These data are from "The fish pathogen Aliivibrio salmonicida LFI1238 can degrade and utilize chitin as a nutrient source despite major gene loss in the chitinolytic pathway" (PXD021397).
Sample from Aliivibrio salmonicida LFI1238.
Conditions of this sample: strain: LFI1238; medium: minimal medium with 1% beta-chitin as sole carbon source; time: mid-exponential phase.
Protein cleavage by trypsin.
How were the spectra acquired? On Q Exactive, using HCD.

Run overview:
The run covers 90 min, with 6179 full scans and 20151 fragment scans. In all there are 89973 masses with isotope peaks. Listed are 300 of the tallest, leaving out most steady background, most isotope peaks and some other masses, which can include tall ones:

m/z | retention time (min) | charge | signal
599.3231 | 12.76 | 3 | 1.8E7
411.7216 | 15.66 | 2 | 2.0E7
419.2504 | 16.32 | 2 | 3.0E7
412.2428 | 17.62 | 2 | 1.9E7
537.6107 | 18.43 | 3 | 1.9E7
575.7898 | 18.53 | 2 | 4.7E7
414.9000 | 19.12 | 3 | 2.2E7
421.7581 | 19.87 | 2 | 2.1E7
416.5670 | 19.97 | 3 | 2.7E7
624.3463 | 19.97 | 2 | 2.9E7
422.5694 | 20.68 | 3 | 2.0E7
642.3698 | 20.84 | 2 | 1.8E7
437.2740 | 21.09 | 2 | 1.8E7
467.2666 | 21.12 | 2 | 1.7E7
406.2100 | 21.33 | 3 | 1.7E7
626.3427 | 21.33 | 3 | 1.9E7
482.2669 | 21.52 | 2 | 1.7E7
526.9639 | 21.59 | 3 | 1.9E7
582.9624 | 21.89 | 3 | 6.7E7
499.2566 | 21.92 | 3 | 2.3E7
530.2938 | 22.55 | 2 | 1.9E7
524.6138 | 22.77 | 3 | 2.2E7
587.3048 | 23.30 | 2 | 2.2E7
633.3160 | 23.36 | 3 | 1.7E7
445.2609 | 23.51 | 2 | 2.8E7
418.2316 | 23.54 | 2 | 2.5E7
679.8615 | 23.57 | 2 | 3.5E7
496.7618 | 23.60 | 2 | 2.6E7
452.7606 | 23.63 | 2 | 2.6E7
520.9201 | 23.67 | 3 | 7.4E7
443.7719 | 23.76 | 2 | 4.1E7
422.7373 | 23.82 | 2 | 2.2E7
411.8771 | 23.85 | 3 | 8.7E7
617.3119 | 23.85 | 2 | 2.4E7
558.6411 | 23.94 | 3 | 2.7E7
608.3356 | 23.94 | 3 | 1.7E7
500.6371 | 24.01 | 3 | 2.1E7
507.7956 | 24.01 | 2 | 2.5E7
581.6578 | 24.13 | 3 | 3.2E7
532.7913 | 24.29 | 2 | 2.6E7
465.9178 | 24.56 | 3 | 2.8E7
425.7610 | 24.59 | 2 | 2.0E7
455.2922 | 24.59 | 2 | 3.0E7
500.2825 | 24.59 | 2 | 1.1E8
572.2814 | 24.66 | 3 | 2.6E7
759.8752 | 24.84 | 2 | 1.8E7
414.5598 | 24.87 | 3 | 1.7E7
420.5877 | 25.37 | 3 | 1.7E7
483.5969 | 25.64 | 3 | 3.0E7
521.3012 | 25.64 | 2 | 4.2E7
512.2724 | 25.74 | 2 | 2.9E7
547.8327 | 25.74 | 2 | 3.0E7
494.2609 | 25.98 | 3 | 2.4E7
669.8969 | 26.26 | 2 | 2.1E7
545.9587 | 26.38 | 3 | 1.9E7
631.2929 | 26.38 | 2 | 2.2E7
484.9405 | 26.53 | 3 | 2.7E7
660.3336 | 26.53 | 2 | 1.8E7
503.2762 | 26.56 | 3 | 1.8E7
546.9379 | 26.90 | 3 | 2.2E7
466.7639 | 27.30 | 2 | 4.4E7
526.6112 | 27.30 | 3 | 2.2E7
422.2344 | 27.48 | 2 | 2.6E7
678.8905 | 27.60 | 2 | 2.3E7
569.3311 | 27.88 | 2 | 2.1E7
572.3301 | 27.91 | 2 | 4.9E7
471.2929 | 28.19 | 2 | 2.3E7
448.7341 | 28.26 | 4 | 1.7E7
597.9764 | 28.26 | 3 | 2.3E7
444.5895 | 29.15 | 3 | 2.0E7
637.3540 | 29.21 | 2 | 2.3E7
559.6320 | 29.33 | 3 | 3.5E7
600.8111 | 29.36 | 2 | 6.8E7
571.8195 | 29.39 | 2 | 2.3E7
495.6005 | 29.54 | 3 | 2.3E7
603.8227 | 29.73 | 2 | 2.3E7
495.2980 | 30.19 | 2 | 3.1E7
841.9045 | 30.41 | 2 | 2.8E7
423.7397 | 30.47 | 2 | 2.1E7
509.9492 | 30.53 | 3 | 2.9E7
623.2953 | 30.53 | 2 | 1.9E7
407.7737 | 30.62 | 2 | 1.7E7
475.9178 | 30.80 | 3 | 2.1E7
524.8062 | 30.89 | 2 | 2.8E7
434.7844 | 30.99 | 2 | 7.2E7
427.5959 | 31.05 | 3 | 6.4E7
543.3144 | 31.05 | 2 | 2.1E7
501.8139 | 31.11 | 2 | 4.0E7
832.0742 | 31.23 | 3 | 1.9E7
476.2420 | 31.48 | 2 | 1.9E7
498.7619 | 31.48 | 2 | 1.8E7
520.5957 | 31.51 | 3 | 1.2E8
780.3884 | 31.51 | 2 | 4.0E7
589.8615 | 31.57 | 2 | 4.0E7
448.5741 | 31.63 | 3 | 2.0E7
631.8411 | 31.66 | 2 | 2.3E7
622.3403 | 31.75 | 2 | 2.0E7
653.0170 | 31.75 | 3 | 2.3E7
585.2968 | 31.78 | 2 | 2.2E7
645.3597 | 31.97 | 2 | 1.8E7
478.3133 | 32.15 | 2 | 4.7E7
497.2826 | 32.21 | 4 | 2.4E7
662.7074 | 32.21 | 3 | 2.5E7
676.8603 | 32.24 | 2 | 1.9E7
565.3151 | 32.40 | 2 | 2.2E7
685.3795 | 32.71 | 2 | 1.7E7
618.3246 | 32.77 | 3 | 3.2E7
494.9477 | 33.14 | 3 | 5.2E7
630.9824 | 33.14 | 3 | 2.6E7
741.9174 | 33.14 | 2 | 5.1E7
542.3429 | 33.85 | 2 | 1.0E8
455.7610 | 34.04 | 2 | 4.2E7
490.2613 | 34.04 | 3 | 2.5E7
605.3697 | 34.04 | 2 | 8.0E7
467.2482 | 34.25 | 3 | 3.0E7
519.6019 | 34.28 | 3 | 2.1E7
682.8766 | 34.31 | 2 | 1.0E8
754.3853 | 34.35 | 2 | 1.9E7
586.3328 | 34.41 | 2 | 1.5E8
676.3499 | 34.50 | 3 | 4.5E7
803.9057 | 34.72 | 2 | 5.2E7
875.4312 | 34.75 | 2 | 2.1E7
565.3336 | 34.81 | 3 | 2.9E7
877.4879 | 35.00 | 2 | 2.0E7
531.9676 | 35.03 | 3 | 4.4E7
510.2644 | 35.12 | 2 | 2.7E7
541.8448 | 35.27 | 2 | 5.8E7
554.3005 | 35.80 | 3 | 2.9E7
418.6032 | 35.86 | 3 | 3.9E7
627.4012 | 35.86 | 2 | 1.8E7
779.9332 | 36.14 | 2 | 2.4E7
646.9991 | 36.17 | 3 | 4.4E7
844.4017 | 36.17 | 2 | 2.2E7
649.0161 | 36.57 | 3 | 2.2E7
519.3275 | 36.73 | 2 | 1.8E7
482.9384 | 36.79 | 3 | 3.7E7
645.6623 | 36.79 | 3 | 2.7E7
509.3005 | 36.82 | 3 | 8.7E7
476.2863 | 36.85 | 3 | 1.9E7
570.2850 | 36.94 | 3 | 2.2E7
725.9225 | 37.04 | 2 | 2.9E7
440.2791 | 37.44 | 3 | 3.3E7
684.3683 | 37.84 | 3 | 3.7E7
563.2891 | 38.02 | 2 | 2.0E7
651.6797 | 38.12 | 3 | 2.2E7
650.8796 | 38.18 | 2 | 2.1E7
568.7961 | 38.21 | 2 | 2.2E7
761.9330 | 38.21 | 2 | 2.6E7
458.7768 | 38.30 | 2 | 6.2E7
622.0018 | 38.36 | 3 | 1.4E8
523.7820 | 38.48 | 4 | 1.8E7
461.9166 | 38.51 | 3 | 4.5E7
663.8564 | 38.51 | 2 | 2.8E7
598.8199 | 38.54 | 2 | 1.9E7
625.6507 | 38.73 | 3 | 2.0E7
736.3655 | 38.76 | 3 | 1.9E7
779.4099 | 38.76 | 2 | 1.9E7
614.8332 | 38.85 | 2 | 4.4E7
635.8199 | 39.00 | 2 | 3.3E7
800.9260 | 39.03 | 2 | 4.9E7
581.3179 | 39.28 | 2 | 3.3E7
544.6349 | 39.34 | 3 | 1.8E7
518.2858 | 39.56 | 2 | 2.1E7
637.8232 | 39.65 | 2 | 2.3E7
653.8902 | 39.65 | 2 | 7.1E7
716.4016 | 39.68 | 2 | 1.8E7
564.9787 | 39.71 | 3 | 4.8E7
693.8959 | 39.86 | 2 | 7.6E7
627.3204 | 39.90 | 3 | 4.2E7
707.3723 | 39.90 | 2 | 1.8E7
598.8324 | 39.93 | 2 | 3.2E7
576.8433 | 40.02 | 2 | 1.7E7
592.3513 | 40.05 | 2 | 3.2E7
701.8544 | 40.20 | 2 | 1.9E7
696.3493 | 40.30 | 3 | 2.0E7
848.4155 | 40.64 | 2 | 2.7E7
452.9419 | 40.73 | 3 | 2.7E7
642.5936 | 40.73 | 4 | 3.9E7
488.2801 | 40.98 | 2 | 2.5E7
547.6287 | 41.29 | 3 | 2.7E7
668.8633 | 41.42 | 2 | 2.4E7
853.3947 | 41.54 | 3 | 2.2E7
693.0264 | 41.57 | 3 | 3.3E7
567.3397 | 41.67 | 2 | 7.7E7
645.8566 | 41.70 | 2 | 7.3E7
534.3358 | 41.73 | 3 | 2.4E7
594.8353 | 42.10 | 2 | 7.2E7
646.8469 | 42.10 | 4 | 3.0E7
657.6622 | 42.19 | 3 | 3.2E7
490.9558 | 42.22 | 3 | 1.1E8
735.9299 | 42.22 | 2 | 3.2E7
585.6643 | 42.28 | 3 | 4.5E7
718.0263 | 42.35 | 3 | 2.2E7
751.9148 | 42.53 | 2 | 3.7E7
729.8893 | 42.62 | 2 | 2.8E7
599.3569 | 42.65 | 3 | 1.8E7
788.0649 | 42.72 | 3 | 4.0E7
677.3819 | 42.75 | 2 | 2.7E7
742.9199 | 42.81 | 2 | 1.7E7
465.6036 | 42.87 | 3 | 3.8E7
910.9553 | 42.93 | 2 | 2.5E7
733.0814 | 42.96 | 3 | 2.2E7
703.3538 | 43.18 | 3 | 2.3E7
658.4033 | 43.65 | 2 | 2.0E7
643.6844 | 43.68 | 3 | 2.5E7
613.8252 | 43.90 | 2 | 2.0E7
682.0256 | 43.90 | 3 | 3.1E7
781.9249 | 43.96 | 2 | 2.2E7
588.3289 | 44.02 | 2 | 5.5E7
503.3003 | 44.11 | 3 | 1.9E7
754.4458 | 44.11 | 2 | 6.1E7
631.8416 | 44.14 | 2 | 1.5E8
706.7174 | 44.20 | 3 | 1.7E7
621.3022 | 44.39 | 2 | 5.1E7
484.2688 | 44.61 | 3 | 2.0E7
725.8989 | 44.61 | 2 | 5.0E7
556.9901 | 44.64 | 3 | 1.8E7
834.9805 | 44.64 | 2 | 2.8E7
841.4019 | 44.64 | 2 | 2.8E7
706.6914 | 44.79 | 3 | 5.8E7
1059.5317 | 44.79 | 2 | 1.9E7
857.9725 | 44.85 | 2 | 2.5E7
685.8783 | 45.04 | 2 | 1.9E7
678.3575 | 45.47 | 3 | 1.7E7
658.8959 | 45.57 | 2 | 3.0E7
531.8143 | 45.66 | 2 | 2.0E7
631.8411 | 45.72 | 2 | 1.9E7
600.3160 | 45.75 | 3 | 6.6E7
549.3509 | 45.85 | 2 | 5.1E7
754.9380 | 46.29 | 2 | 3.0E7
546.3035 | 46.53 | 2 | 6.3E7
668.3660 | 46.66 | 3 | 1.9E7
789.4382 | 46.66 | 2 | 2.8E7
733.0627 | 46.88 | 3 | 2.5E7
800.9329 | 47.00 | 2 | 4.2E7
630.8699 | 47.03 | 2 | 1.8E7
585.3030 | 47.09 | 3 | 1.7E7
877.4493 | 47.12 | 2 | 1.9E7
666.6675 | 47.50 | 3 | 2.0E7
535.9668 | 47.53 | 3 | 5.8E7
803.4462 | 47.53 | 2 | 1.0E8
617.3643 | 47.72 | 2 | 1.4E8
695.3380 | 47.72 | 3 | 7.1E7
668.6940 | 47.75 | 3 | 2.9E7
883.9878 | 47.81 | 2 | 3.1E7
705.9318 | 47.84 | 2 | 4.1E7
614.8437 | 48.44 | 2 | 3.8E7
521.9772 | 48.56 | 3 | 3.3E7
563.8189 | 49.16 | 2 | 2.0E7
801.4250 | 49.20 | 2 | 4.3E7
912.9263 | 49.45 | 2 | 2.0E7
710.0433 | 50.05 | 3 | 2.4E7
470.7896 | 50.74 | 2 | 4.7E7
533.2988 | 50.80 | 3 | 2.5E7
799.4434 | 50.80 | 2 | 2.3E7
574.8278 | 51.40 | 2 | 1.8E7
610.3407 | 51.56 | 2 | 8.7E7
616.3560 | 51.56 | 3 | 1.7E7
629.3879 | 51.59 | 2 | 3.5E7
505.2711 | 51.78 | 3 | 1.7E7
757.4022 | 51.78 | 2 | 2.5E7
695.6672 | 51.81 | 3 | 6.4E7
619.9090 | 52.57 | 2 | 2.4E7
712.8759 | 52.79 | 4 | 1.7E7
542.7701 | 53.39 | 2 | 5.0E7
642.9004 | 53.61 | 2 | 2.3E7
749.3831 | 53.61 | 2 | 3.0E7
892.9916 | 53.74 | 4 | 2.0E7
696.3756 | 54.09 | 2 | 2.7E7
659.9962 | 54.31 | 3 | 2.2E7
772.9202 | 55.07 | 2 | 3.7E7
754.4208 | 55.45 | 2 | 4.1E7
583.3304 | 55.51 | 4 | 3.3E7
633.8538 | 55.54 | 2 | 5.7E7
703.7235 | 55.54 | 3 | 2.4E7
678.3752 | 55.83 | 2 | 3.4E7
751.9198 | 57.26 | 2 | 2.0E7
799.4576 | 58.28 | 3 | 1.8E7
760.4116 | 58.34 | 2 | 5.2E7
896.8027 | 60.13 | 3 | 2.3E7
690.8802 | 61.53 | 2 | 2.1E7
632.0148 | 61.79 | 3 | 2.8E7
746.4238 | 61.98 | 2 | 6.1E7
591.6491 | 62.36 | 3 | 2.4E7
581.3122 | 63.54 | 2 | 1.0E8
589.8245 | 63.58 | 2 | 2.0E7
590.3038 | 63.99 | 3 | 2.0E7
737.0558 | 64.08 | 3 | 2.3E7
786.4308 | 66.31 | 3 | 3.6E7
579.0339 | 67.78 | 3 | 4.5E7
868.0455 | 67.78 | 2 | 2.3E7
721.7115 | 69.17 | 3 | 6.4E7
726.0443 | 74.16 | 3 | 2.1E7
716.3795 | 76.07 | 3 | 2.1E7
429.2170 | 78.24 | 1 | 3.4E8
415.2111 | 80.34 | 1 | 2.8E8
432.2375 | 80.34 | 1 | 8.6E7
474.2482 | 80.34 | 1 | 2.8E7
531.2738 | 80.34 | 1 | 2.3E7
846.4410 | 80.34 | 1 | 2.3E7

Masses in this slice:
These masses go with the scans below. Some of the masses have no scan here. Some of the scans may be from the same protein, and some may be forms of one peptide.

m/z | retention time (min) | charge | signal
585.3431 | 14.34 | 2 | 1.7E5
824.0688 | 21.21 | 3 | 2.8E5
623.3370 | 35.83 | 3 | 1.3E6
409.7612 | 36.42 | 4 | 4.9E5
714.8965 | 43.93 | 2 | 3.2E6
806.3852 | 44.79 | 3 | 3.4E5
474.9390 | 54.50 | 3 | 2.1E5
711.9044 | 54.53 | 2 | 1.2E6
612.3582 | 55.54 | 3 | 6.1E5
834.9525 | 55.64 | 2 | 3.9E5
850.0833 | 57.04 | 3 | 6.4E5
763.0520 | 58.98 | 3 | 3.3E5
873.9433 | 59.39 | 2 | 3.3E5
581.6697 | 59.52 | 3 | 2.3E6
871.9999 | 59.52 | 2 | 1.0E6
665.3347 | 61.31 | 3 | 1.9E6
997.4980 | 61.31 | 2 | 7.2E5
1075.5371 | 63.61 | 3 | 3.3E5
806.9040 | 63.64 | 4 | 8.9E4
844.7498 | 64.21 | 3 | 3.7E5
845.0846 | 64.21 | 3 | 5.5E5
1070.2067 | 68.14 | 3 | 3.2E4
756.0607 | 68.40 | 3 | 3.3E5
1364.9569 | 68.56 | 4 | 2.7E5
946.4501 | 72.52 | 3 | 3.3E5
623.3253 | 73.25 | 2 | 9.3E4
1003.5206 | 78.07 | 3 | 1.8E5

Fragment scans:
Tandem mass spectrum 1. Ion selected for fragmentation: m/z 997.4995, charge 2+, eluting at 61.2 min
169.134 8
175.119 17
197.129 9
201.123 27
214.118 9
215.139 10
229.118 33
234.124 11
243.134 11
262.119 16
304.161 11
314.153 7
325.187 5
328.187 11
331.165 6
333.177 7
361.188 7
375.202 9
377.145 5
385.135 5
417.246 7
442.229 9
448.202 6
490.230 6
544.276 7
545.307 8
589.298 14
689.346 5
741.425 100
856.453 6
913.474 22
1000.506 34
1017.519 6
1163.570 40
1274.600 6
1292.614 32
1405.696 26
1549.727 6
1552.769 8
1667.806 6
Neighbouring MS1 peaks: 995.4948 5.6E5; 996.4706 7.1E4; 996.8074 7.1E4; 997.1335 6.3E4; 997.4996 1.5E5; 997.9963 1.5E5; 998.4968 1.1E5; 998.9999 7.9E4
Leading candidate: DLVNFLEYSGDPVQLER
Probability: 0.99
Next best: -
Matched peaks:
169.13: internal PV-CO
175.12: y1
197.13: internal PV
201.12: a2
214.12: internal VN
215.14: internal LE-CO
229.12: b2
234.12: internal NF-CO
243.13: internal LE
262.12: internal NF
304.16: y2
325.19: internal PVQ
328.19: b3
361.19: internal VNF
375.20: internal NFL
417.25: y3
442.23: b4
545.31: y4
589.30: b5
741.43: y6
856.45: y7
913.47: y8
1000.51: y9
1163.57: y10
1274.60: y11-H2O
1292.61: y11
1405.70: y12
1552.77: y13

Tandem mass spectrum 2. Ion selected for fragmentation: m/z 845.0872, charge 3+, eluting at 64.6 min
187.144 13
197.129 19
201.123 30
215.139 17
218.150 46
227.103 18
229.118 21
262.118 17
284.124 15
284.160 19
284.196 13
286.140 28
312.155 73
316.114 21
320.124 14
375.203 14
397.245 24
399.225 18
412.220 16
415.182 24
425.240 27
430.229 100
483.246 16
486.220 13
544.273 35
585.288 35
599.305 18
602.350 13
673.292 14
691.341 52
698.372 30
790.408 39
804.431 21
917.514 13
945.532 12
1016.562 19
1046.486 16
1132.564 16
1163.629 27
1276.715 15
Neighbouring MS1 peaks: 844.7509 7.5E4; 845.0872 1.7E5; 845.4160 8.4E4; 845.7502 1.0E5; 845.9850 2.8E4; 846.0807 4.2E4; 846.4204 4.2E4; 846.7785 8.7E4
Leading candidate: VAEDLGIPVDLMM(ox)DNLVFNPDAK picked at isotope +1
Probability: 0.55
Next best: VAEDLGIPVDLM(ox)MDNLVFNPDAK picked at isotope +1 (0.35)
The peaks do not settle the modification site.
Matched peaks, assuming the first:
197.13: internal PV
201.12: y2-NH3
218.15: y2
229.12: internal DL
262.12: internal FN
284.12: internal PDA
284.20: internal LGI
286.14: internal DLG
312.16: internal PVD
316.11: internal AED
399.23: internal DLGI
412.22: y4-H2O
415.18: b4
425.24: internal IPVD
430.23: y4
544.27: y5
585.29: b6
691.34: y6
698.37: b7
790.41: y7
1132.56: y10

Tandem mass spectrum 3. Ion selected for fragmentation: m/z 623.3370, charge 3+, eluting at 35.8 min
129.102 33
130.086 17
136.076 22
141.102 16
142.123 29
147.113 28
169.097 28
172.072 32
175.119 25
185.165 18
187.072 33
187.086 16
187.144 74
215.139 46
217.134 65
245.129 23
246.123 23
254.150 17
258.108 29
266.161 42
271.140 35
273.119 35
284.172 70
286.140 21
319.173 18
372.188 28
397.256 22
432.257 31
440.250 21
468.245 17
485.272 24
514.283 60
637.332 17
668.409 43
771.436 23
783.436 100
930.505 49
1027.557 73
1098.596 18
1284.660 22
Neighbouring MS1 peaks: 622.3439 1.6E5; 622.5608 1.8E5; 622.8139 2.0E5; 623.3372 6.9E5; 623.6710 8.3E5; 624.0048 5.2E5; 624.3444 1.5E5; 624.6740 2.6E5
Leading candidate: LTGNVVGEAPFN(deam)GTLIHK
Probability: 0.99
Next best: -
Matched peaks:
129.10: y1-H2O
130.09: y1-NH3
141.10: internal AP-CO
147.11: y1
169.10: internal AP
172.07: internal GN
187.07: internal GE
187.14: a2
215.14: b2
217.13: internal PF-CO
245.13: internal PF
254.15: b3-H2O
258.11: internal GEA
266.16: y2-H2O
271.14: internal GNV
273.12: internal TGN
284.17: y2
286.14: internal VGE
372.19: internal TGNV
397.26: y3
468.25: b5-NH3
485.27: b5
514.28: y9++
668.41: y6
783.44: y7
930.51: y8
1027.56: y9
1098.60: y10
1284.66: y12

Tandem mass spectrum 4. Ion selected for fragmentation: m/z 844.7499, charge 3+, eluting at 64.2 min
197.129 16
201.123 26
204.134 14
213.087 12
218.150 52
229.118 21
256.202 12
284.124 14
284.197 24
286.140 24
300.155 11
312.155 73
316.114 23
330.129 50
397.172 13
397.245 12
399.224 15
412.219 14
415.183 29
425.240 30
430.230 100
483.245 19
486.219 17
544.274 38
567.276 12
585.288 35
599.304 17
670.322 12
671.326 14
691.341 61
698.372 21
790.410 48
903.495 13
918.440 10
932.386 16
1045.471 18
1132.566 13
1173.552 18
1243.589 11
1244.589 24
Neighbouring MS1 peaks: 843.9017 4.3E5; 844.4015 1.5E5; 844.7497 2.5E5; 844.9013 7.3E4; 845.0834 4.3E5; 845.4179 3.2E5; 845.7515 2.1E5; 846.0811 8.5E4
Leading candidate: VAEDLGIPVDLMM(ox)DNLVFNPDAK
Probability: 0.60
Next best: VAEDLGIPVDLM(ox)MDNLVFNPDAK (0.35)
The peaks do not settle the modification site.
Matched peaks, assuming the first:
197.13: internal PV
201.12: y2-NH3
213.09: internal PD
218.15: y2
229.12: internal DL
284.12: internal PDA
284.20: internal LGI
286.14: internal DLG
300.16: b3
312.16: internal PVD
316.11: internal AED
397.17: b4-H2O
399.22: internal DLGI
412.22: y4-H2O
415.18: b4
425.24: internal IPVD
430.23: y4
544.27: y5
567.28: b6-H2O
585.29: b6
691.34: y6
698.37: b7
790.41: y7
903.50: y8
1132.57: y10

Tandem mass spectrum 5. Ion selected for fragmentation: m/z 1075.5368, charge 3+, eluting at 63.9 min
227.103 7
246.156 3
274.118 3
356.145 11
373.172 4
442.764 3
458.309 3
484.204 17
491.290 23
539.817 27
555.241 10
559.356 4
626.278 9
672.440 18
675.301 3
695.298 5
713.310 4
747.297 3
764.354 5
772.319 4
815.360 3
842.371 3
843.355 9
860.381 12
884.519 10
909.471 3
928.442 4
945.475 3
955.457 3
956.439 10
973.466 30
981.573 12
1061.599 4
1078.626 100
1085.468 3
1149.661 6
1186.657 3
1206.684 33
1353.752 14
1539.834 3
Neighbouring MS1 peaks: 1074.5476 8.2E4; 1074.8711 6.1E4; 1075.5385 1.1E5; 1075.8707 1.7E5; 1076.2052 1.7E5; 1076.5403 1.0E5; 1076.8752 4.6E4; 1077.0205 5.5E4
Leading candidate: IGDLM(ox)ENAIPEEQAASWFGAPPPDLTLVAR
Probability: 0.90
Next best: -
Matched peaks:
227.10: internal PE
246.16: y2
274.12: internal SW
356.15: internal PEE
442.76: y8++
458.31: y4
484.20: internal PEEQ
491.29: y9++
539.82: y10++
555.24: internal PEEQA
559.36: y5
626.28: internal PEEQAA
672.44: y6
675.30: b6
772.32: b7-NH3
842.37: b8-H2O
843.36: b8-NH3
860.38: b8
884.52: y8
909.47: b9-CH4SO
945.48: a9
955.46: b9-H2O
956.44: b9-NH3
973.47: b9
981.57: y9
1061.60: y10-NH3
1078.63: y10
1149.66: y11
1206.68: y12
1353.75: y13
1539.83: y14

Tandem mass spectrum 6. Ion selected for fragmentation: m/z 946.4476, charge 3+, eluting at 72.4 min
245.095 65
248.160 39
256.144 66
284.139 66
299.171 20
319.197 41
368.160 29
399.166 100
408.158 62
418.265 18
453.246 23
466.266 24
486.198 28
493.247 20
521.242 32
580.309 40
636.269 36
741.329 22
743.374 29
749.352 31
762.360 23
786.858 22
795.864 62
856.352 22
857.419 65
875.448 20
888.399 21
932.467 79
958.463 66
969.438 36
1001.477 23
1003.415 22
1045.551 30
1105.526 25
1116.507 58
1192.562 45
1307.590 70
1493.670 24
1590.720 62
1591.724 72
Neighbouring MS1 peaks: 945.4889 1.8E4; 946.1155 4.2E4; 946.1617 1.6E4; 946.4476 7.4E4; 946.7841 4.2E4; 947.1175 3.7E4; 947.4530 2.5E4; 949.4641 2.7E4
Leading candidate: no reliable match

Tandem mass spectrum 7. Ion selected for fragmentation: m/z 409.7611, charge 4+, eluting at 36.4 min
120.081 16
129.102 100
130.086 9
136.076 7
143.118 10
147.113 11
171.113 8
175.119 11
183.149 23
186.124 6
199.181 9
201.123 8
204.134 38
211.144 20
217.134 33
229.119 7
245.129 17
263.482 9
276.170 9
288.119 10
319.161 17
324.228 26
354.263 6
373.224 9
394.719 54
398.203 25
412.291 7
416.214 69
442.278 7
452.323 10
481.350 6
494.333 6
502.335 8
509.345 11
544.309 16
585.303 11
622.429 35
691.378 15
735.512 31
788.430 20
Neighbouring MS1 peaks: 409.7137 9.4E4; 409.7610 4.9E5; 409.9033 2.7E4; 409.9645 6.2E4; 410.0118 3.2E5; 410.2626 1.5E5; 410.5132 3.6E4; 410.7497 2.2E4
Leading candidate: no confident match

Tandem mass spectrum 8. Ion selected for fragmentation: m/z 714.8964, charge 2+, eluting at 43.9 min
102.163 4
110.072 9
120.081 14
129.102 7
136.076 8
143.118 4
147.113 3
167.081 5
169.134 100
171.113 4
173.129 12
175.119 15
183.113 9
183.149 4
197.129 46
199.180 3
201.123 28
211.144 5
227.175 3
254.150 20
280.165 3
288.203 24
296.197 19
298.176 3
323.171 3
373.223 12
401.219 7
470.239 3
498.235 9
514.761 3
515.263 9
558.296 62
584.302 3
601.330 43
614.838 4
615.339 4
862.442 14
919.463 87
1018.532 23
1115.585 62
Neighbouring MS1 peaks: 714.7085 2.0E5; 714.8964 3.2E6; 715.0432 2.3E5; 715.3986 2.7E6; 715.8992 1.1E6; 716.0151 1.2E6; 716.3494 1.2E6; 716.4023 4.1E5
Leading candidate: LSIPVGFNPSEIR
Probability: 0.99
Next best: -
Matched peaks:
120.08: immonium F
169.13: internal PV-CO
173.13: a2
175.12: y1
183.11: b2-H2O
183.15: internal IP-CO
197.13: internal PV
201.12: b2
211.14: internal IP
254.15: internal PVG
280.17: internal SIP-H2O
288.20: y2
296.20: b3-H2O
298.18: internal SIP
401.22: internal PVGF
515.26: internal PVGFN
558.30: y10++
584.30: y5-NH3
601.33: y5
614.84: y11++
615.34: y11++ M+1
862.44: y7
919.46: y8
1018.53: y9
1115.59: y10

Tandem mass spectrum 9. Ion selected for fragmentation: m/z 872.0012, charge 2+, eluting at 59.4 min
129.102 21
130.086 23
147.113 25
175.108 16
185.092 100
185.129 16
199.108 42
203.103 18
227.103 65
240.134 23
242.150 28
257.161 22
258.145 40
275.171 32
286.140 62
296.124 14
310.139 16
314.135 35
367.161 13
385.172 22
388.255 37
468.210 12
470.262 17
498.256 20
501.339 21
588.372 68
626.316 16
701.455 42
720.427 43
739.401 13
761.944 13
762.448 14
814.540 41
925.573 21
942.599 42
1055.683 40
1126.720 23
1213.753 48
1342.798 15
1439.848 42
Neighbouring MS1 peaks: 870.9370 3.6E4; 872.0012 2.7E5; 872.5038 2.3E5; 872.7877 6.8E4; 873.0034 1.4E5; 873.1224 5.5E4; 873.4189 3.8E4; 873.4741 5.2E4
Leading candidate: TTTPESALQLLSLLQK
Probability: 0.99
Next best: -
Matched peaks:
129.10: y1-H2O
130.09: y1-NH3
147.11: y1
175.11: a2
185.09: b2-H2O
185.13: internal AL
199.11: internal TP
203.10: b2
227.10: internal PE
242.15: internal LQ
257.16: y2-H2O
258.15: y2-NH3
275.17: y2
286.14: b3-H2O
296.12: internal PES-H2O
314.14: internal PES
385.17: internal PESA
388.26: y3
498.26: internal PESAL
501.34: y4
588.37: y5
626.32: internal PESALQ
701.46: y6
720.43: y13++
761.94: y14-H2O++
762.45: y14-H2O++ M+1
814.54: y7
925.57: y8-NH3
942.60: y8
1055.68: y9
1126.72: y10
1213.75: y11
1342.80: y12
1439.85: y13

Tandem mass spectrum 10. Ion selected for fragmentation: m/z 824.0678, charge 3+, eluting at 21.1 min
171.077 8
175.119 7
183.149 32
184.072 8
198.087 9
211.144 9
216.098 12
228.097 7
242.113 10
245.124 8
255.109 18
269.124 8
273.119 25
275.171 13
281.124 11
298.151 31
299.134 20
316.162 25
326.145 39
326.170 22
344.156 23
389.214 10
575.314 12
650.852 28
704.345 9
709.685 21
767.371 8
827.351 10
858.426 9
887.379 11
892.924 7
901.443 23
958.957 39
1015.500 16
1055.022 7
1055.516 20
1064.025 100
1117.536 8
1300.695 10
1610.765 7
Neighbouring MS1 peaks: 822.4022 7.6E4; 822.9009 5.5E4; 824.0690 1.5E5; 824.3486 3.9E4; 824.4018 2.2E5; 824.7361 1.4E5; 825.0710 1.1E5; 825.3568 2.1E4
Leading candidate: AGSGAPLDSANNDIRDQASLQNGAK
Probability: 0.90
Next best: -
Matched peaks:
183.15: internal PL-CO
198.09: b3-H2O
211.14: internal PL
216.10: b3
245.12: a4
255.11: b4-H2O
273.12: b4
275.17: y3
316.16: a5
326.15: b5-H2O
326.17: internal PLD
344.16: b5
389.21: y4
650.85: y12++
892.92: y17-NH3++
901.44: y17++
958.96: y18++
1015.50: y19++
1055.02: y20-H2O++
1055.52: y20-NH3++
1064.03: y20++
1300.70: y12

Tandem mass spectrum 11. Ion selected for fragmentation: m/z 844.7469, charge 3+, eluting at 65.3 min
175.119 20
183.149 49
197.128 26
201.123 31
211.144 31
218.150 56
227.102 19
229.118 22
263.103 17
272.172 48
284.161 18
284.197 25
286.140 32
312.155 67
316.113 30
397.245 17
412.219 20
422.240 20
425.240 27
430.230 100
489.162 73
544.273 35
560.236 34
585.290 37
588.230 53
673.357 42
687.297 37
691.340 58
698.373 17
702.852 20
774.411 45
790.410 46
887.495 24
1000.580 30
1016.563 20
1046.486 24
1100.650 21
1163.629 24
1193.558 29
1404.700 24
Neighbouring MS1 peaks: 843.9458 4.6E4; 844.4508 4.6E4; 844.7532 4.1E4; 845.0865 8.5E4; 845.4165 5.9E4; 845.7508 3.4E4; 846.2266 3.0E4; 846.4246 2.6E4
Leading candidate: VAEDLGIPVDLMM(ox)DNLVFNPDAK
Probability: 0.55
Next best: VAEDLGIPVDLM(ox)MDNLVFNPDAK (0.35)
The peaks do not settle the modification site.
Matched peaks, assuming the first:
201.12: y2-NH3
218.15: y2
284.20: internal LGI
286.14: internal DLG
312.16: internal PVD
316.11: internal AED
412.22: y4-H2O
425.24: internal IPVD
430.23: y4
544.27: y5
585.29: b6
691.34: y6
698.37: b7
790.41: y7

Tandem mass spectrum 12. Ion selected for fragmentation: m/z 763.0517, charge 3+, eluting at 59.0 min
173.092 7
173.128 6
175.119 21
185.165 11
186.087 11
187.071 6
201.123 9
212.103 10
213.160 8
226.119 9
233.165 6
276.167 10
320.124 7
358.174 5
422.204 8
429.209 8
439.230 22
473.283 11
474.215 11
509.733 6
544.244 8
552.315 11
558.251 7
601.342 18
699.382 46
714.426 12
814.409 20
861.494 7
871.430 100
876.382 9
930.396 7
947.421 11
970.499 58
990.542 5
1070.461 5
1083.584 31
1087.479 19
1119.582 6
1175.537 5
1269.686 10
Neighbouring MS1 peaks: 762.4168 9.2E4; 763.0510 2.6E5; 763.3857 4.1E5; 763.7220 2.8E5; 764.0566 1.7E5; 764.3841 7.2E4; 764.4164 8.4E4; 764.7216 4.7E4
Leading candidate: ATANAEFGNAASVLVGDFIYTR
Probability: 0.99
Next best: -
Matched peaks:
173.09: b2
175.12: y1
185.17: internal VL-CO
186.09: internal AN
213.16: internal VL
226.12: b3-H2O
276.17: y2
320.12: internal GDF
358.17: b4
422.20: y3-NH3
429.21: b5
439.23: y3
552.32: y4
558.25: b6
699.38: y5
814.41: y6
871.43: y7
876.38: b9
930.40: b10-NH3
947.42: b10
970.50: y8
1083.58: y9
1087.48: b12-H2O
1269.69: y11

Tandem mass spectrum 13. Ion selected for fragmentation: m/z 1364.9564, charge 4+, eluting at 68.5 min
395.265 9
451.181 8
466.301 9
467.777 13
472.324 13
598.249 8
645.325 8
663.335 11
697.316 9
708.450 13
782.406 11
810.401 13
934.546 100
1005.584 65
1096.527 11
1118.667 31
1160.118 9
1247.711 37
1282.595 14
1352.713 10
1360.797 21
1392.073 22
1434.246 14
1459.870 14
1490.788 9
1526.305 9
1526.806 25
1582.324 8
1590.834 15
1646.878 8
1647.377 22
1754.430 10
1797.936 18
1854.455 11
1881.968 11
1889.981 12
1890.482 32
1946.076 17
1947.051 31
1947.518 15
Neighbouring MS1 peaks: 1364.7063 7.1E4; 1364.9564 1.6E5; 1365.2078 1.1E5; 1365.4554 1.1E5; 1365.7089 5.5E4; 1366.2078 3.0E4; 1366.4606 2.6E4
Leading candidate: not identified

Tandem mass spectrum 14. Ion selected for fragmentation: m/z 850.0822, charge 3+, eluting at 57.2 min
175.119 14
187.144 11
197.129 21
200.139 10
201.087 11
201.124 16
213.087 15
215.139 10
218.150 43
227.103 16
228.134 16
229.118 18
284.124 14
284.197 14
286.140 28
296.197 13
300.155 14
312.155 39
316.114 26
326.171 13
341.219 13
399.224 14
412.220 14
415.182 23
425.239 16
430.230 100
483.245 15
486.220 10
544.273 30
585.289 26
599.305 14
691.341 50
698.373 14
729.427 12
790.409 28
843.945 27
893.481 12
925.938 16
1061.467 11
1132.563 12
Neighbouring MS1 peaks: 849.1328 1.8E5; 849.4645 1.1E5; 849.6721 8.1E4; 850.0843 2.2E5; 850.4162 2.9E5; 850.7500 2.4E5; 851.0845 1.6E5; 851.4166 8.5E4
Leading candidate: VAEDLGIPVDLM(ox)M(ox)DNLVFNPDAK
Probability: 0.90
Next best: -
Matched peaks:
197.13: internal PV
200.14: y2-H2O
201.09: internal AE
201.12: y2-NH3
213.09: internal PD
218.15: y2
228.13: internal NL
229.12: internal DL
284.12: internal PDA
284.20: internal LGI
286.14: internal DLG
300.16: b3
312.16: internal PVD
316.11: internal AED
399.22: internal DLGI
412.22: y4-H2O
415.18: b4
425.24: internal IPVD
430.23: y4
544.27: y5
585.29: b6
691.34: y6
698.37: b7
790.41: y7
925.94: y16++
1132.56: y10

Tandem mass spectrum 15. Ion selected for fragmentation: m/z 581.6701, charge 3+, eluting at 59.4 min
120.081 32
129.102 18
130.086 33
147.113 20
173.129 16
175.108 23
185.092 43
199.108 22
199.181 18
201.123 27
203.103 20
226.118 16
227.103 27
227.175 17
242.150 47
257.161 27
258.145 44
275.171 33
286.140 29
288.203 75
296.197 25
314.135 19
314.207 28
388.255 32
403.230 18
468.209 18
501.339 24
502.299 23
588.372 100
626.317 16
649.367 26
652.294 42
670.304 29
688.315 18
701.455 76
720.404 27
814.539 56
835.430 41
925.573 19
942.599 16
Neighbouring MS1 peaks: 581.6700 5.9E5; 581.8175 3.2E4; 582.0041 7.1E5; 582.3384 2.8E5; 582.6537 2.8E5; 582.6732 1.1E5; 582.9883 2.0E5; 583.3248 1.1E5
The same neutral mass as scan 9, at another charge and at about the same time. Shared peaks include that scan's y1, y2, y3, y4, y5, y6, y7 and y8.
Leading candidate: TTTPESALQLLSLLQK
Probability: 0.99
Next best: -
Matched peaks:
129.10: y1-H2O
130.09: y1-NH3
147.11: y1
173.13: internal LS-CO
175.11: a2
185.09: b2-H2O
199.11: internal TP
199.18: internal LL-CO
201.12: internal LS
203.10: b2
227.10: internal PE
227.18: internal LL
242.15: internal LQ
257.16: y2-H2O
258.15: y2-NH3
275.17: y2
286.14: b3-H2O
296.20: internal LLS-H2O
314.14: internal PES
314.21: internal LLS
388.26: y3
501.34: y4
588.37: y5
626.32: internal PESALQ
670.30: b7-H2O
688.32: b7
701.46: y6
814.54: y7
925.57: y8-NH3
942.60: y8
Further peaks fit a co-eluting peptide: AATILAEQLDAFVDLR, charge 3, m/z 582.65; its peaks: y2 288.20, y3 403.23, y4 502.30, y5 649.37, y6 720.40, y7 835.43

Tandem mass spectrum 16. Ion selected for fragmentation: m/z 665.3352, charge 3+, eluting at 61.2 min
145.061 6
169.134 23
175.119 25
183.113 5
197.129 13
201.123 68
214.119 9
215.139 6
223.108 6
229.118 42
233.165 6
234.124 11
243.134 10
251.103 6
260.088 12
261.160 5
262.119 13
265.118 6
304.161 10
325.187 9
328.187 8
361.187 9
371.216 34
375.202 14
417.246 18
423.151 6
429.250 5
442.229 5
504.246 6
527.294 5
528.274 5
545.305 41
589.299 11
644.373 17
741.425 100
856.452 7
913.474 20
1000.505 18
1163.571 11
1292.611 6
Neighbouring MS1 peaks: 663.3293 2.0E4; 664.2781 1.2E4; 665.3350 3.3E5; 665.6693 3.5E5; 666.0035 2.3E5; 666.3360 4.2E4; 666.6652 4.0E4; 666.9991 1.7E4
The same neutral mass as scan 1, at another charge and at about the same time. Recurring here: that scan's y3, y4, y6, y7, y8, y9, y10 and y11.
Leading candidate: DLVNFLEYSGDPVQLER
Probability: 0.99
Next best: -
Matched peaks:
145.06: internal SG
169.13: internal PV-CO
175.12: y1
197.13: internal PV
201.12: a2
214.12: internal VN
215.14: internal LE-CO
223.11: internal YS-CO
229.12: b2
233.17: internal FL-CO
234.12: internal NF-CO
243.13: internal LE
251.10: internal YS
260.09: internal SGD
261.16: internal FL
262.12: internal NF
304.16: y2
325.19: internal PVQ
328.19: b3
361.19: internal VNF
371.22: y6++
375.20: internal NFL
417.25: y3
423.15: internal YSGD
442.23: b4
504.25: internal NFLE
527.29: y4-H2O
528.27: y4-NH3
545.31: y4
589.30: b5
644.37: y5
741.43: y6
856.45: y7
913.47: y8
1000.51: y9
1163.57: y10
1292.61: y11

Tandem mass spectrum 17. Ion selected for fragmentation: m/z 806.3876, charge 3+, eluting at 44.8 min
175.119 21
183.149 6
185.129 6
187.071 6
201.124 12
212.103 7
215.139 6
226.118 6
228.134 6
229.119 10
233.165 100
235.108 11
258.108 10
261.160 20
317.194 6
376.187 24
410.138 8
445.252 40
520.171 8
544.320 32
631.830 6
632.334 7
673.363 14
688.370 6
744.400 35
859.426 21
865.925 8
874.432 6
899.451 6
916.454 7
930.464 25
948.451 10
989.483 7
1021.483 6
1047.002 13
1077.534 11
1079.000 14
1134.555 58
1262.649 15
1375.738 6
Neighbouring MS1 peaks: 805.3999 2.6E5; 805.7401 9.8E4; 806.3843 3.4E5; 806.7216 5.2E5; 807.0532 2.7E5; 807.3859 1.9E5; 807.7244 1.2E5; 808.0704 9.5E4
Leading candidate: FIDFM(ox)QEDLKGFADAEVGAAAR
Probability: 0.99
Next best: -
Matched peaks:
175.12: y1
187.07: internal AD
201.12: internal ID-CO
228.13: internal VGA
229.12: internal ID
233.17: a2
258.11: internal QE
261.16: b2
317.19: y3
376.19: b3
410.14: internal DFM(ox)
445.25: y5
520.17: internal M(ox)QED
544.32: y6
631.83: y13++
632.33: y13++ M+1
673.36: y7
688.37: y14++
744.40: y8
859.43: y9
865.93: y17-NH3++
874.43: y17++
930.46: y10
989.48: y19-CH4SO++
1021.48: y19++
1047.00: y20-CH4SO++
1077.53: y11
1079.00: y20++
1134.56: y12
1262.65: y13
1375.74: y14

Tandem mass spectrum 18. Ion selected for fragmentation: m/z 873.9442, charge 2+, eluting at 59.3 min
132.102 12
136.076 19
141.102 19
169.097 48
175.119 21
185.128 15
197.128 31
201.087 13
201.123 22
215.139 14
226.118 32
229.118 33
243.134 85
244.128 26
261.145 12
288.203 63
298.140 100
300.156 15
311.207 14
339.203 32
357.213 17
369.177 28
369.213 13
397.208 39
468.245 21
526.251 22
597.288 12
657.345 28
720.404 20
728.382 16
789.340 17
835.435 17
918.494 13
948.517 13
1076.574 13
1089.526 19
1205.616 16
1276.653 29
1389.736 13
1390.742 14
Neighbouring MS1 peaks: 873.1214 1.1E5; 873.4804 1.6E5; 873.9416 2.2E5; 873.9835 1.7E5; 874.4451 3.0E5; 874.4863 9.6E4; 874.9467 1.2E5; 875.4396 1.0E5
Leading candidate: LADGYDATIVAPAEVEL
Probability: 0.90
Next best: -
Matched peaks:
132.10: y1
136.08: immonium Y
185.13: b2
243.13: y2-H2O
261.15: y2
298.14: internal PAE
300.16: b3
339.20: internal VAPA
369.18: internal APAE
397.21: internal PAEV
526.25: internal PAEVE
657.35: y6
728.38: y7
789.34: b8-H2O
Further peaks fit a co-eluting peptide: AATILAEQLDAFVDLR, charge 2, m/z 873.48; its peaks: y1 175.12, b3 244.13, y2 288.20, b4 357.21, y6 720.40, y7 835.44, y8 948.52, y9 1076.57, y10 1205.62, y11 1276.65, y12 1389.74

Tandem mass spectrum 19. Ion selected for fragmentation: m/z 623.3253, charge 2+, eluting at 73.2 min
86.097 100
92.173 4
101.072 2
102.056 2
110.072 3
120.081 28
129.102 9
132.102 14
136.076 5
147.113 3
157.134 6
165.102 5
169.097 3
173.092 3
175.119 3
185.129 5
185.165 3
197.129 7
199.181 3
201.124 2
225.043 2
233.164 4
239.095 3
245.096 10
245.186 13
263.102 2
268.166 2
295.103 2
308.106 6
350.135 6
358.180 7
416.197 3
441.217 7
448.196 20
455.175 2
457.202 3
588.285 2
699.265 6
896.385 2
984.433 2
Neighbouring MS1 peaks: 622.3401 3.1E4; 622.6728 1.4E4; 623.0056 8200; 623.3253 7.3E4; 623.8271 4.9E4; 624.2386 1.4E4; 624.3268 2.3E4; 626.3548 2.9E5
Leading candidate: no confident match

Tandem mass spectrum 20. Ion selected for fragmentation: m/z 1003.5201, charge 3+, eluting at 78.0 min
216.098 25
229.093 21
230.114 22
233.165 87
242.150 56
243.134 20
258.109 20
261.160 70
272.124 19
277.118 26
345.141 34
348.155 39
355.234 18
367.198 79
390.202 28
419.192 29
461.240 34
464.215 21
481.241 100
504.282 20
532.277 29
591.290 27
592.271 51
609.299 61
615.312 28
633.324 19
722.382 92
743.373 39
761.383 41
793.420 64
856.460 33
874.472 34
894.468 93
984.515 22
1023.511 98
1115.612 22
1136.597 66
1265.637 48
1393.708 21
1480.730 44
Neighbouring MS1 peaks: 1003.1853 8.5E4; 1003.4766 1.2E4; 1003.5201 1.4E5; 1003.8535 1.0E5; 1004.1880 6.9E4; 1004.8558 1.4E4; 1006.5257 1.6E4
Leading candidate: LFEAATQIGAILNNASQEIETALQNYGK picked at isotope +1
Probability: 0.95
Next best: -
Matched peaks:
216.10: internal SQ
229.09: internal NN
230.11: internal TQ
233.17: a2
242.15: internal QI
243.13: internal EI
258.11: internal QE
261.16: b2
272.12: internal EAA
277.12: internal FE
345.14: internal SQE
348.16: internal FEA
355.23: internal IGAI
367.20: y3
390.20: b3
419.19: internal FEAA
461.24: b4
464.22: y4-NH3
481.24: y4
504.28: a5
532.28: b5
592.27: y5-NH3
609.30: y5
615.31: b6-H2O
633.32: b6
722.38: y6
743.37: b7-H2O
761.38: b7
793.42: y7
856.46: b8-H2O
874.47: b8
894.47: y8
984.52: b10-H2O
1023.51: y9
1115.61: b11
1136.60: y10
1265.64: y11
1393.71: y12
1480.73: y13

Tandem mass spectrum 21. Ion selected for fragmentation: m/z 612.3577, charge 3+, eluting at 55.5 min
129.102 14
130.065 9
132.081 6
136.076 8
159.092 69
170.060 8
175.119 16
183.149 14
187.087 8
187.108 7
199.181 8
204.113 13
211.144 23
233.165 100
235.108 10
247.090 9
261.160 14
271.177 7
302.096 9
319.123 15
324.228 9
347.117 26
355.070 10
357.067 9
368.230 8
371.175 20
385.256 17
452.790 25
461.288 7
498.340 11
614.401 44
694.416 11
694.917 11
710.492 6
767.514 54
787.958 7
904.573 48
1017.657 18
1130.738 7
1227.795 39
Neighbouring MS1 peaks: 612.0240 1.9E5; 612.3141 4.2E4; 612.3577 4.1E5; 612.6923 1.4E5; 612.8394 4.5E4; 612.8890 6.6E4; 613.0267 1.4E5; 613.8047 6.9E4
Leading candidate: unknown

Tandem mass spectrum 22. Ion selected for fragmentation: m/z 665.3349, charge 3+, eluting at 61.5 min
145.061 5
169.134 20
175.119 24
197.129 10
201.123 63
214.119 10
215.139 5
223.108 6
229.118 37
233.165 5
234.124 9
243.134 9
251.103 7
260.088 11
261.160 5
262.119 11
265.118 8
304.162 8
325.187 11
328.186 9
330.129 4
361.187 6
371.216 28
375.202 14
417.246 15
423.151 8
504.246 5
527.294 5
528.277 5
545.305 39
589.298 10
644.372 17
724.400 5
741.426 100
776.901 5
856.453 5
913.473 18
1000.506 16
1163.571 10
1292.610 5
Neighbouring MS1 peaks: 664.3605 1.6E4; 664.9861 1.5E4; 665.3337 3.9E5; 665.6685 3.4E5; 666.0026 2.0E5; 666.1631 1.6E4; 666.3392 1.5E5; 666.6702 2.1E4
The same precursor as scan 16 and at about the same time. The peaks in common include that scan's y5, y6, y6++, y7, y8, y9, y10 and y11.
Leading candidate: DLVNFLEYSGDPVQLER
Probability: 0.99
Next best: -
Matched peaks:
145.06: internal SG
169.13: internal PV-CO
175.12: y1
197.13: internal PV
201.12: a2
214.12: internal VN
215.14: internal LE-CO
223.11: internal YS-CO
229.12: b2
233.17: internal FL-CO
234.12: internal NF-CO
243.13: internal LE
251.10: internal YS
260.09: internal SGD
261.16: internal FL
262.12: internal NF
304.16: y2
325.19: internal PVQ
328.19: b3
361.19: internal VNF
371.22: y6++
375.20: internal NFL
417.25: y3
423.15: internal YSGD
504.25: internal NFLE
527.29: y4-H2O
528.28: y4-NH3
545.31: y4
589.30: b5
644.37: y5
724.40: y6-NH3
741.43: y6
856.45: y7
913.47: y8
1000.51: y9
1163.57: y10
1292.61: y11

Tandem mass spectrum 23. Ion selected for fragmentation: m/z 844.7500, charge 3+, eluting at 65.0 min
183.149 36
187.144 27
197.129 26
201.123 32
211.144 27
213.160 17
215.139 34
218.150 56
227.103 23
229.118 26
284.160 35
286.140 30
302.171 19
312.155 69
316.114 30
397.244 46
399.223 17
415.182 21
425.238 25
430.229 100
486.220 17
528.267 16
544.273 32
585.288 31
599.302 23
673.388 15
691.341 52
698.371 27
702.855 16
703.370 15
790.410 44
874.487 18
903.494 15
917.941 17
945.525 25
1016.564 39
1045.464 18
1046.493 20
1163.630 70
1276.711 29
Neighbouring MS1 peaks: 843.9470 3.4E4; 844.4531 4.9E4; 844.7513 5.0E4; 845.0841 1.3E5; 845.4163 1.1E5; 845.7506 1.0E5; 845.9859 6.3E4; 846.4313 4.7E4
Compared with scan 14, this peptide measures about 16.00 Da lighter. The peaks in common include that scan's b4, b6, b7, y2, y4, y5, y6 and y7. Moved by the same mass, divided by the ion's charge: scan 14's y16++ to 917.94.
Leading candidate: VAEDLGIPVDLMM(ox)DNLVFNPDAK
Probability: 0.55
Next best: VAEDLGIPVDLM(ox)MDNLVFNPDAK (0.35)
The peaks do not settle the modification site.
Matched peaks, assuming the first:
201.12: y2-NH3
218.15: y2
286.14: internal DLG
312.16: internal PVD
316.11: internal AED
399.22: internal DLGI
415.18: b4
425.24: internal IPVD
430.23: y4
528.27: b5
544.27: y5
585.29: b6
691.34: y6
698.37: b7
790.41: y7
903.49: y8
917.94: y16++

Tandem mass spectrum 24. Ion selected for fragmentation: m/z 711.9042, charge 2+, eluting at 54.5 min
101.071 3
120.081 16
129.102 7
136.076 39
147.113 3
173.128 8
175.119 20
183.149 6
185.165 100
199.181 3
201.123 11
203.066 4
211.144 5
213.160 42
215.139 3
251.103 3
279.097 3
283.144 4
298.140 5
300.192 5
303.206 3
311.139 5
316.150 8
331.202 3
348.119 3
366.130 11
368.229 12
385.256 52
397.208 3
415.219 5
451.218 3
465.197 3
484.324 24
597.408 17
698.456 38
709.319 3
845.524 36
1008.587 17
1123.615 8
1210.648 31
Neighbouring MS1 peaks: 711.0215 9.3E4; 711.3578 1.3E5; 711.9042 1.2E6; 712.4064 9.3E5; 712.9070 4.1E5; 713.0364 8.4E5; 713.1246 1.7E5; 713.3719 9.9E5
Leading candidate: VLSDYFTLVPIR
Probability: 0.99
Next best: -
Matched peaks:
120.08: immonium F
136.08: immonium Y
173.13: internal LS-CO
175.12: y1
183.15: internal PI-CO
185.17: a2
201.12: internal LS
203.07: internal SD
211.14: internal PI
213.16: b2
215.14: internal TL
251.10: internal DY-CO
279.10: internal DY
283.14: internal YF-CO
298.14: internal LSD-H2O
300.19: b3
311.14: internal YF
316.15: internal LSD
348.12: internal SDY-H2O
366.13: internal SDY
368.23: y3-NH3
385.26: y3
397.21: b4-H2O
415.22: b4
484.32: y4
597.41: y5
698.46: y6
845.52: y7
1008.59: y8
1123.62: y9
1210.65: y10

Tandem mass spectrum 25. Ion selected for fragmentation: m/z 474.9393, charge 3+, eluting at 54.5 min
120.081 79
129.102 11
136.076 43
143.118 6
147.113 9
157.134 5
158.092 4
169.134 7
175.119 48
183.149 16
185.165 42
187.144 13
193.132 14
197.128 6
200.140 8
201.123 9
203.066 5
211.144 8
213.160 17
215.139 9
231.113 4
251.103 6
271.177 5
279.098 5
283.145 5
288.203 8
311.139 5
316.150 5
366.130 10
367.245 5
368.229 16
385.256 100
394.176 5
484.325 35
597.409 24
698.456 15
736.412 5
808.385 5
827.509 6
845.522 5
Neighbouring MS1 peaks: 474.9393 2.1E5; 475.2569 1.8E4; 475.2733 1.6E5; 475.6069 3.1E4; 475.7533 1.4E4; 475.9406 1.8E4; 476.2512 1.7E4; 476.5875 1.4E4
Same neutral mass as scan 24, at another charge and at about the same time. The peaks in common include that scan's b2, y1, y3, y4, y5, y6 and y7.
Leading candidate: VLSDYFTLVPIR
Probability: 0.99
Next best: -
Matched peaks:
120.08: immonium F
136.08: immonium Y
158.09: y1-NH3
169.13: internal VP-CO
175.12: y1
183.15: internal PI-CO
185.17: a2
187.14: internal TL-CO
193.13: y3++
197.13: internal VP
201.12: internal LS
203.07: internal SD
211.14: internal PI
213.16: b2
215.14: internal TL
251.10: internal DY-CO
271.18: y2-NH3
279.10: internal DY
283.15: internal YF-CO
288.20: y2
311.14: internal YF
316.15: internal LSD
366.13: internal SDY
367.25: y3-H2O
368.23: y3-NH3
385.26: y3
484.33: y4
597.41: y5
698.46: y6
808.39: b7-H2O
827.51: y7-H2O
845.52: y7

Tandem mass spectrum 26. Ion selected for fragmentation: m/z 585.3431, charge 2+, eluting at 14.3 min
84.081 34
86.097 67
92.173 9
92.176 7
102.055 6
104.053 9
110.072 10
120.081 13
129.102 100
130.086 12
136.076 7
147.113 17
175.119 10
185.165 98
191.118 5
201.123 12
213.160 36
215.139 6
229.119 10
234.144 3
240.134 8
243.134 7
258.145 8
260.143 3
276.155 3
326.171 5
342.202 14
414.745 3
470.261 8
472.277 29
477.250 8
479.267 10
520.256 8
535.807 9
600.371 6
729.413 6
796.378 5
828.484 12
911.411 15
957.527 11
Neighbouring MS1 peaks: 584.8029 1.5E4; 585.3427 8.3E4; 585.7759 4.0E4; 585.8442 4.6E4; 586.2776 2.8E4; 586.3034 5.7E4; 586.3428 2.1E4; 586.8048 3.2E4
Leading candidate: VIEVEKPVEK
Probability: 0.99
Next best: -
Matched peaks:
84.08: immonium K-NH3
86.10: immonium L/I
102.06: immonium E
129.10: y1-H2O
130.09: y1-NH3
147.11: y1
185.17: a2
201.12: internal EV-CO
213.16: b2
215.14: internal IE-CO
229.12: internal EV
243.13: internal IE
258.15: y2-H2O
276.16: y2
326.17: internal PVE
342.20: b3
414.75: y7++
470.26: y8-H2O++
472.28: y4
479.27: y8++
535.81: y9++
600.37: y5
729.41: y6
828.48: y7
957.53: y8

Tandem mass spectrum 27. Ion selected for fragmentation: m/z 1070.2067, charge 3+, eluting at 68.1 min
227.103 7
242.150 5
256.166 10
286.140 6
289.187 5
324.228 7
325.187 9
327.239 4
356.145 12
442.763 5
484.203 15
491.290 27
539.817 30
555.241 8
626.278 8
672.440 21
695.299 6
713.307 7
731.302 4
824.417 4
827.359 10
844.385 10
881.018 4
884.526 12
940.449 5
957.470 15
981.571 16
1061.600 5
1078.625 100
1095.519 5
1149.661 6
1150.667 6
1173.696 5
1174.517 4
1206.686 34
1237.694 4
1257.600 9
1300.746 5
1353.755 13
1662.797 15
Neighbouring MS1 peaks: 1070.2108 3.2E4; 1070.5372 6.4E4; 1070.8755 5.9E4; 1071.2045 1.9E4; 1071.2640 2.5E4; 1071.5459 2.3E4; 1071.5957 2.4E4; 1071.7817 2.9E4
Compared with scan 5, the neutral mass is about 15.99 Da lighter. Recurring here: scan 5's y8++, y9, y9++, y10, y10++, y11, y12 and y13. Moved by the same mass: that scan's b8 to 844.39, b9 to 957.47.
Leading candidate: IGDLMENAIPEEQAASWFGAPPPDLTLVAR
Probability: 0.90
Next best: -
Matched peaks:
227.10: internal PE
286.14: b3
356.15: internal PEE
442.76: y8++
484.20: internal PEEQ
491.29: y9++
539.82: y10++
555.24: internal PEEQA
626.28: internal PEEQAA
672.44: y6
827.36: b8-NH3
844.39: b8
884.53: y8
940.45: b9-NH3
957.47: b9
981.57: y9
1061.60: y10-NH3
1078.63: y10
1149.66: y11
1150.67: y11 M+1
1206.69: y12
1353.76: y13

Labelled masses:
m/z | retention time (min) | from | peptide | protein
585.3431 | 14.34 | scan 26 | VIEVEKPVEK | Membrane protein (B6ENL7)
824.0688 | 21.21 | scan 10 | AGSGAPLDSANNDIRDQASLQNGAK | Ubiquinol--cytochrome c reductase, cytochrome C1 (B6ELJ1)
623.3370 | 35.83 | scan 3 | LTGNVVGEAPFN(deam)GTLIHK | Membrane protein (B6ENL7)
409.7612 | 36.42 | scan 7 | unknown | -
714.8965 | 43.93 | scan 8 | LSIPVGFNPSEIR | Membrane protein (B6ENL7)
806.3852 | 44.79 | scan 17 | FIDFM(ox)QEDLKGFADAEVGAAAR | Membrane protein (B6ENL7)
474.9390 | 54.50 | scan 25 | VLSDYFTLVPIR | Membrane protein (B6ENL7)
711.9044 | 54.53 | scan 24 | VLSDYFTLVPIR | Membrane protein (B6ENL7)
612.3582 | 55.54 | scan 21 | unknown | -
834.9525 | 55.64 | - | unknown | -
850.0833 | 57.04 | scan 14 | VAEDLGIPVDLM(ox)M(ox)DNLVFNPDAK | Ubiquinol--cytochrome c reductase, cytochrome C1 (B6ELJ1)
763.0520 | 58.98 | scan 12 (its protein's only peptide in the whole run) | ATANAEFGNAASVLVGDFIYTR | ispB (rests on one peptide)
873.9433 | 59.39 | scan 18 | LADGYDATIVAPAEVEL | Membrane protein (B6ENL7)
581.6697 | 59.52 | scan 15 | TTTPESALQLLSLLQK | Membrane protein (B6ENL7)
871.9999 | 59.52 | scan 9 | TTTPESALQLLSLLQK | Membrane protein (B6ENL7)
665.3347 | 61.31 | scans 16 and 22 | DLVNFLEYSGDPVQLER | Ubiquinol--cytochrome c reductase, cytochrome C1 (B6ELJ1)
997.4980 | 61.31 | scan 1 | DLVNFLEYSGDPVQLER | Ubiquinol--cytochrome c reductase, cytochrome C1 (B6ELJ1)
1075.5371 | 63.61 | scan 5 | IGDLM(ox)ENAIPEEQAASWFGAPPPDLTLVAR | Ubiquinol--cytochrome c reductase, cytochrome C1 (B6ELJ1)
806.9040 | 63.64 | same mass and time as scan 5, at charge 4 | IGDLM(ox)ENAIPEEQAASWFGAPPPDLTLVAR | Ubiquinol--cytochrome c reductase, cytochrome C1 (B6ELJ1)
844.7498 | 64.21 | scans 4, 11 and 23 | VAEDLGIPVDLMM(ox)DNLVFNPDAK (site uncertain) | Ubiquinol--cytochrome c reductase, cytochrome C1 (B6ELJ1)
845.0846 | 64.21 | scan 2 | VAEDLGIPVDLMM(ox)DNLVFNPDAK picked at isotope +1 (site uncertain) | Ubiquinol--cytochrome c reductase, cytochrome C1 (B6ELJ1)
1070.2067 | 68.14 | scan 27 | IGDLMENAIPEEQAASWFGAPPPDLTLVAR | Ubiquinol--cytochrome c reductase, cytochrome C1 (B6ELJ1)
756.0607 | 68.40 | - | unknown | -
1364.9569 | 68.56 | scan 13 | unknown | -
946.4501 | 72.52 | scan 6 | unknown | -
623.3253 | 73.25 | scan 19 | unknown | -
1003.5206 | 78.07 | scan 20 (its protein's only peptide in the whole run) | LFEAATQIGAILNNASQEIETALQNYGK picked at isotope +1 | ispB (rests on one peptide)

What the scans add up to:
- Scans 1, 2, 4, 5, 10, 11, 14, 16, 22, 23 and 27: 4 peptides of Ubiquinol--cytochrome c reductase, cytochrome C1 (VSAL_I2660, B6ELJ1). These scans cover residues 19-43, 63-115 and 199-215 of its 245 residues.
- Scans 3, 8, 9, 15, 17, 18, 24, 25 and 26: 7 peptides of Membrane protein (VSAL_I1825, B6ENL7). These scans cover residues 49-58, 84-99, 103-124, 133-144, 152-182 and 194-210 of its 210 residues.
- Scans 12 and 20: 2 peptides of Octaprenyl diphosphate synthase (ispB, B6EL40). These scans cover residues 97-118 and 174-201 of its 323 residues.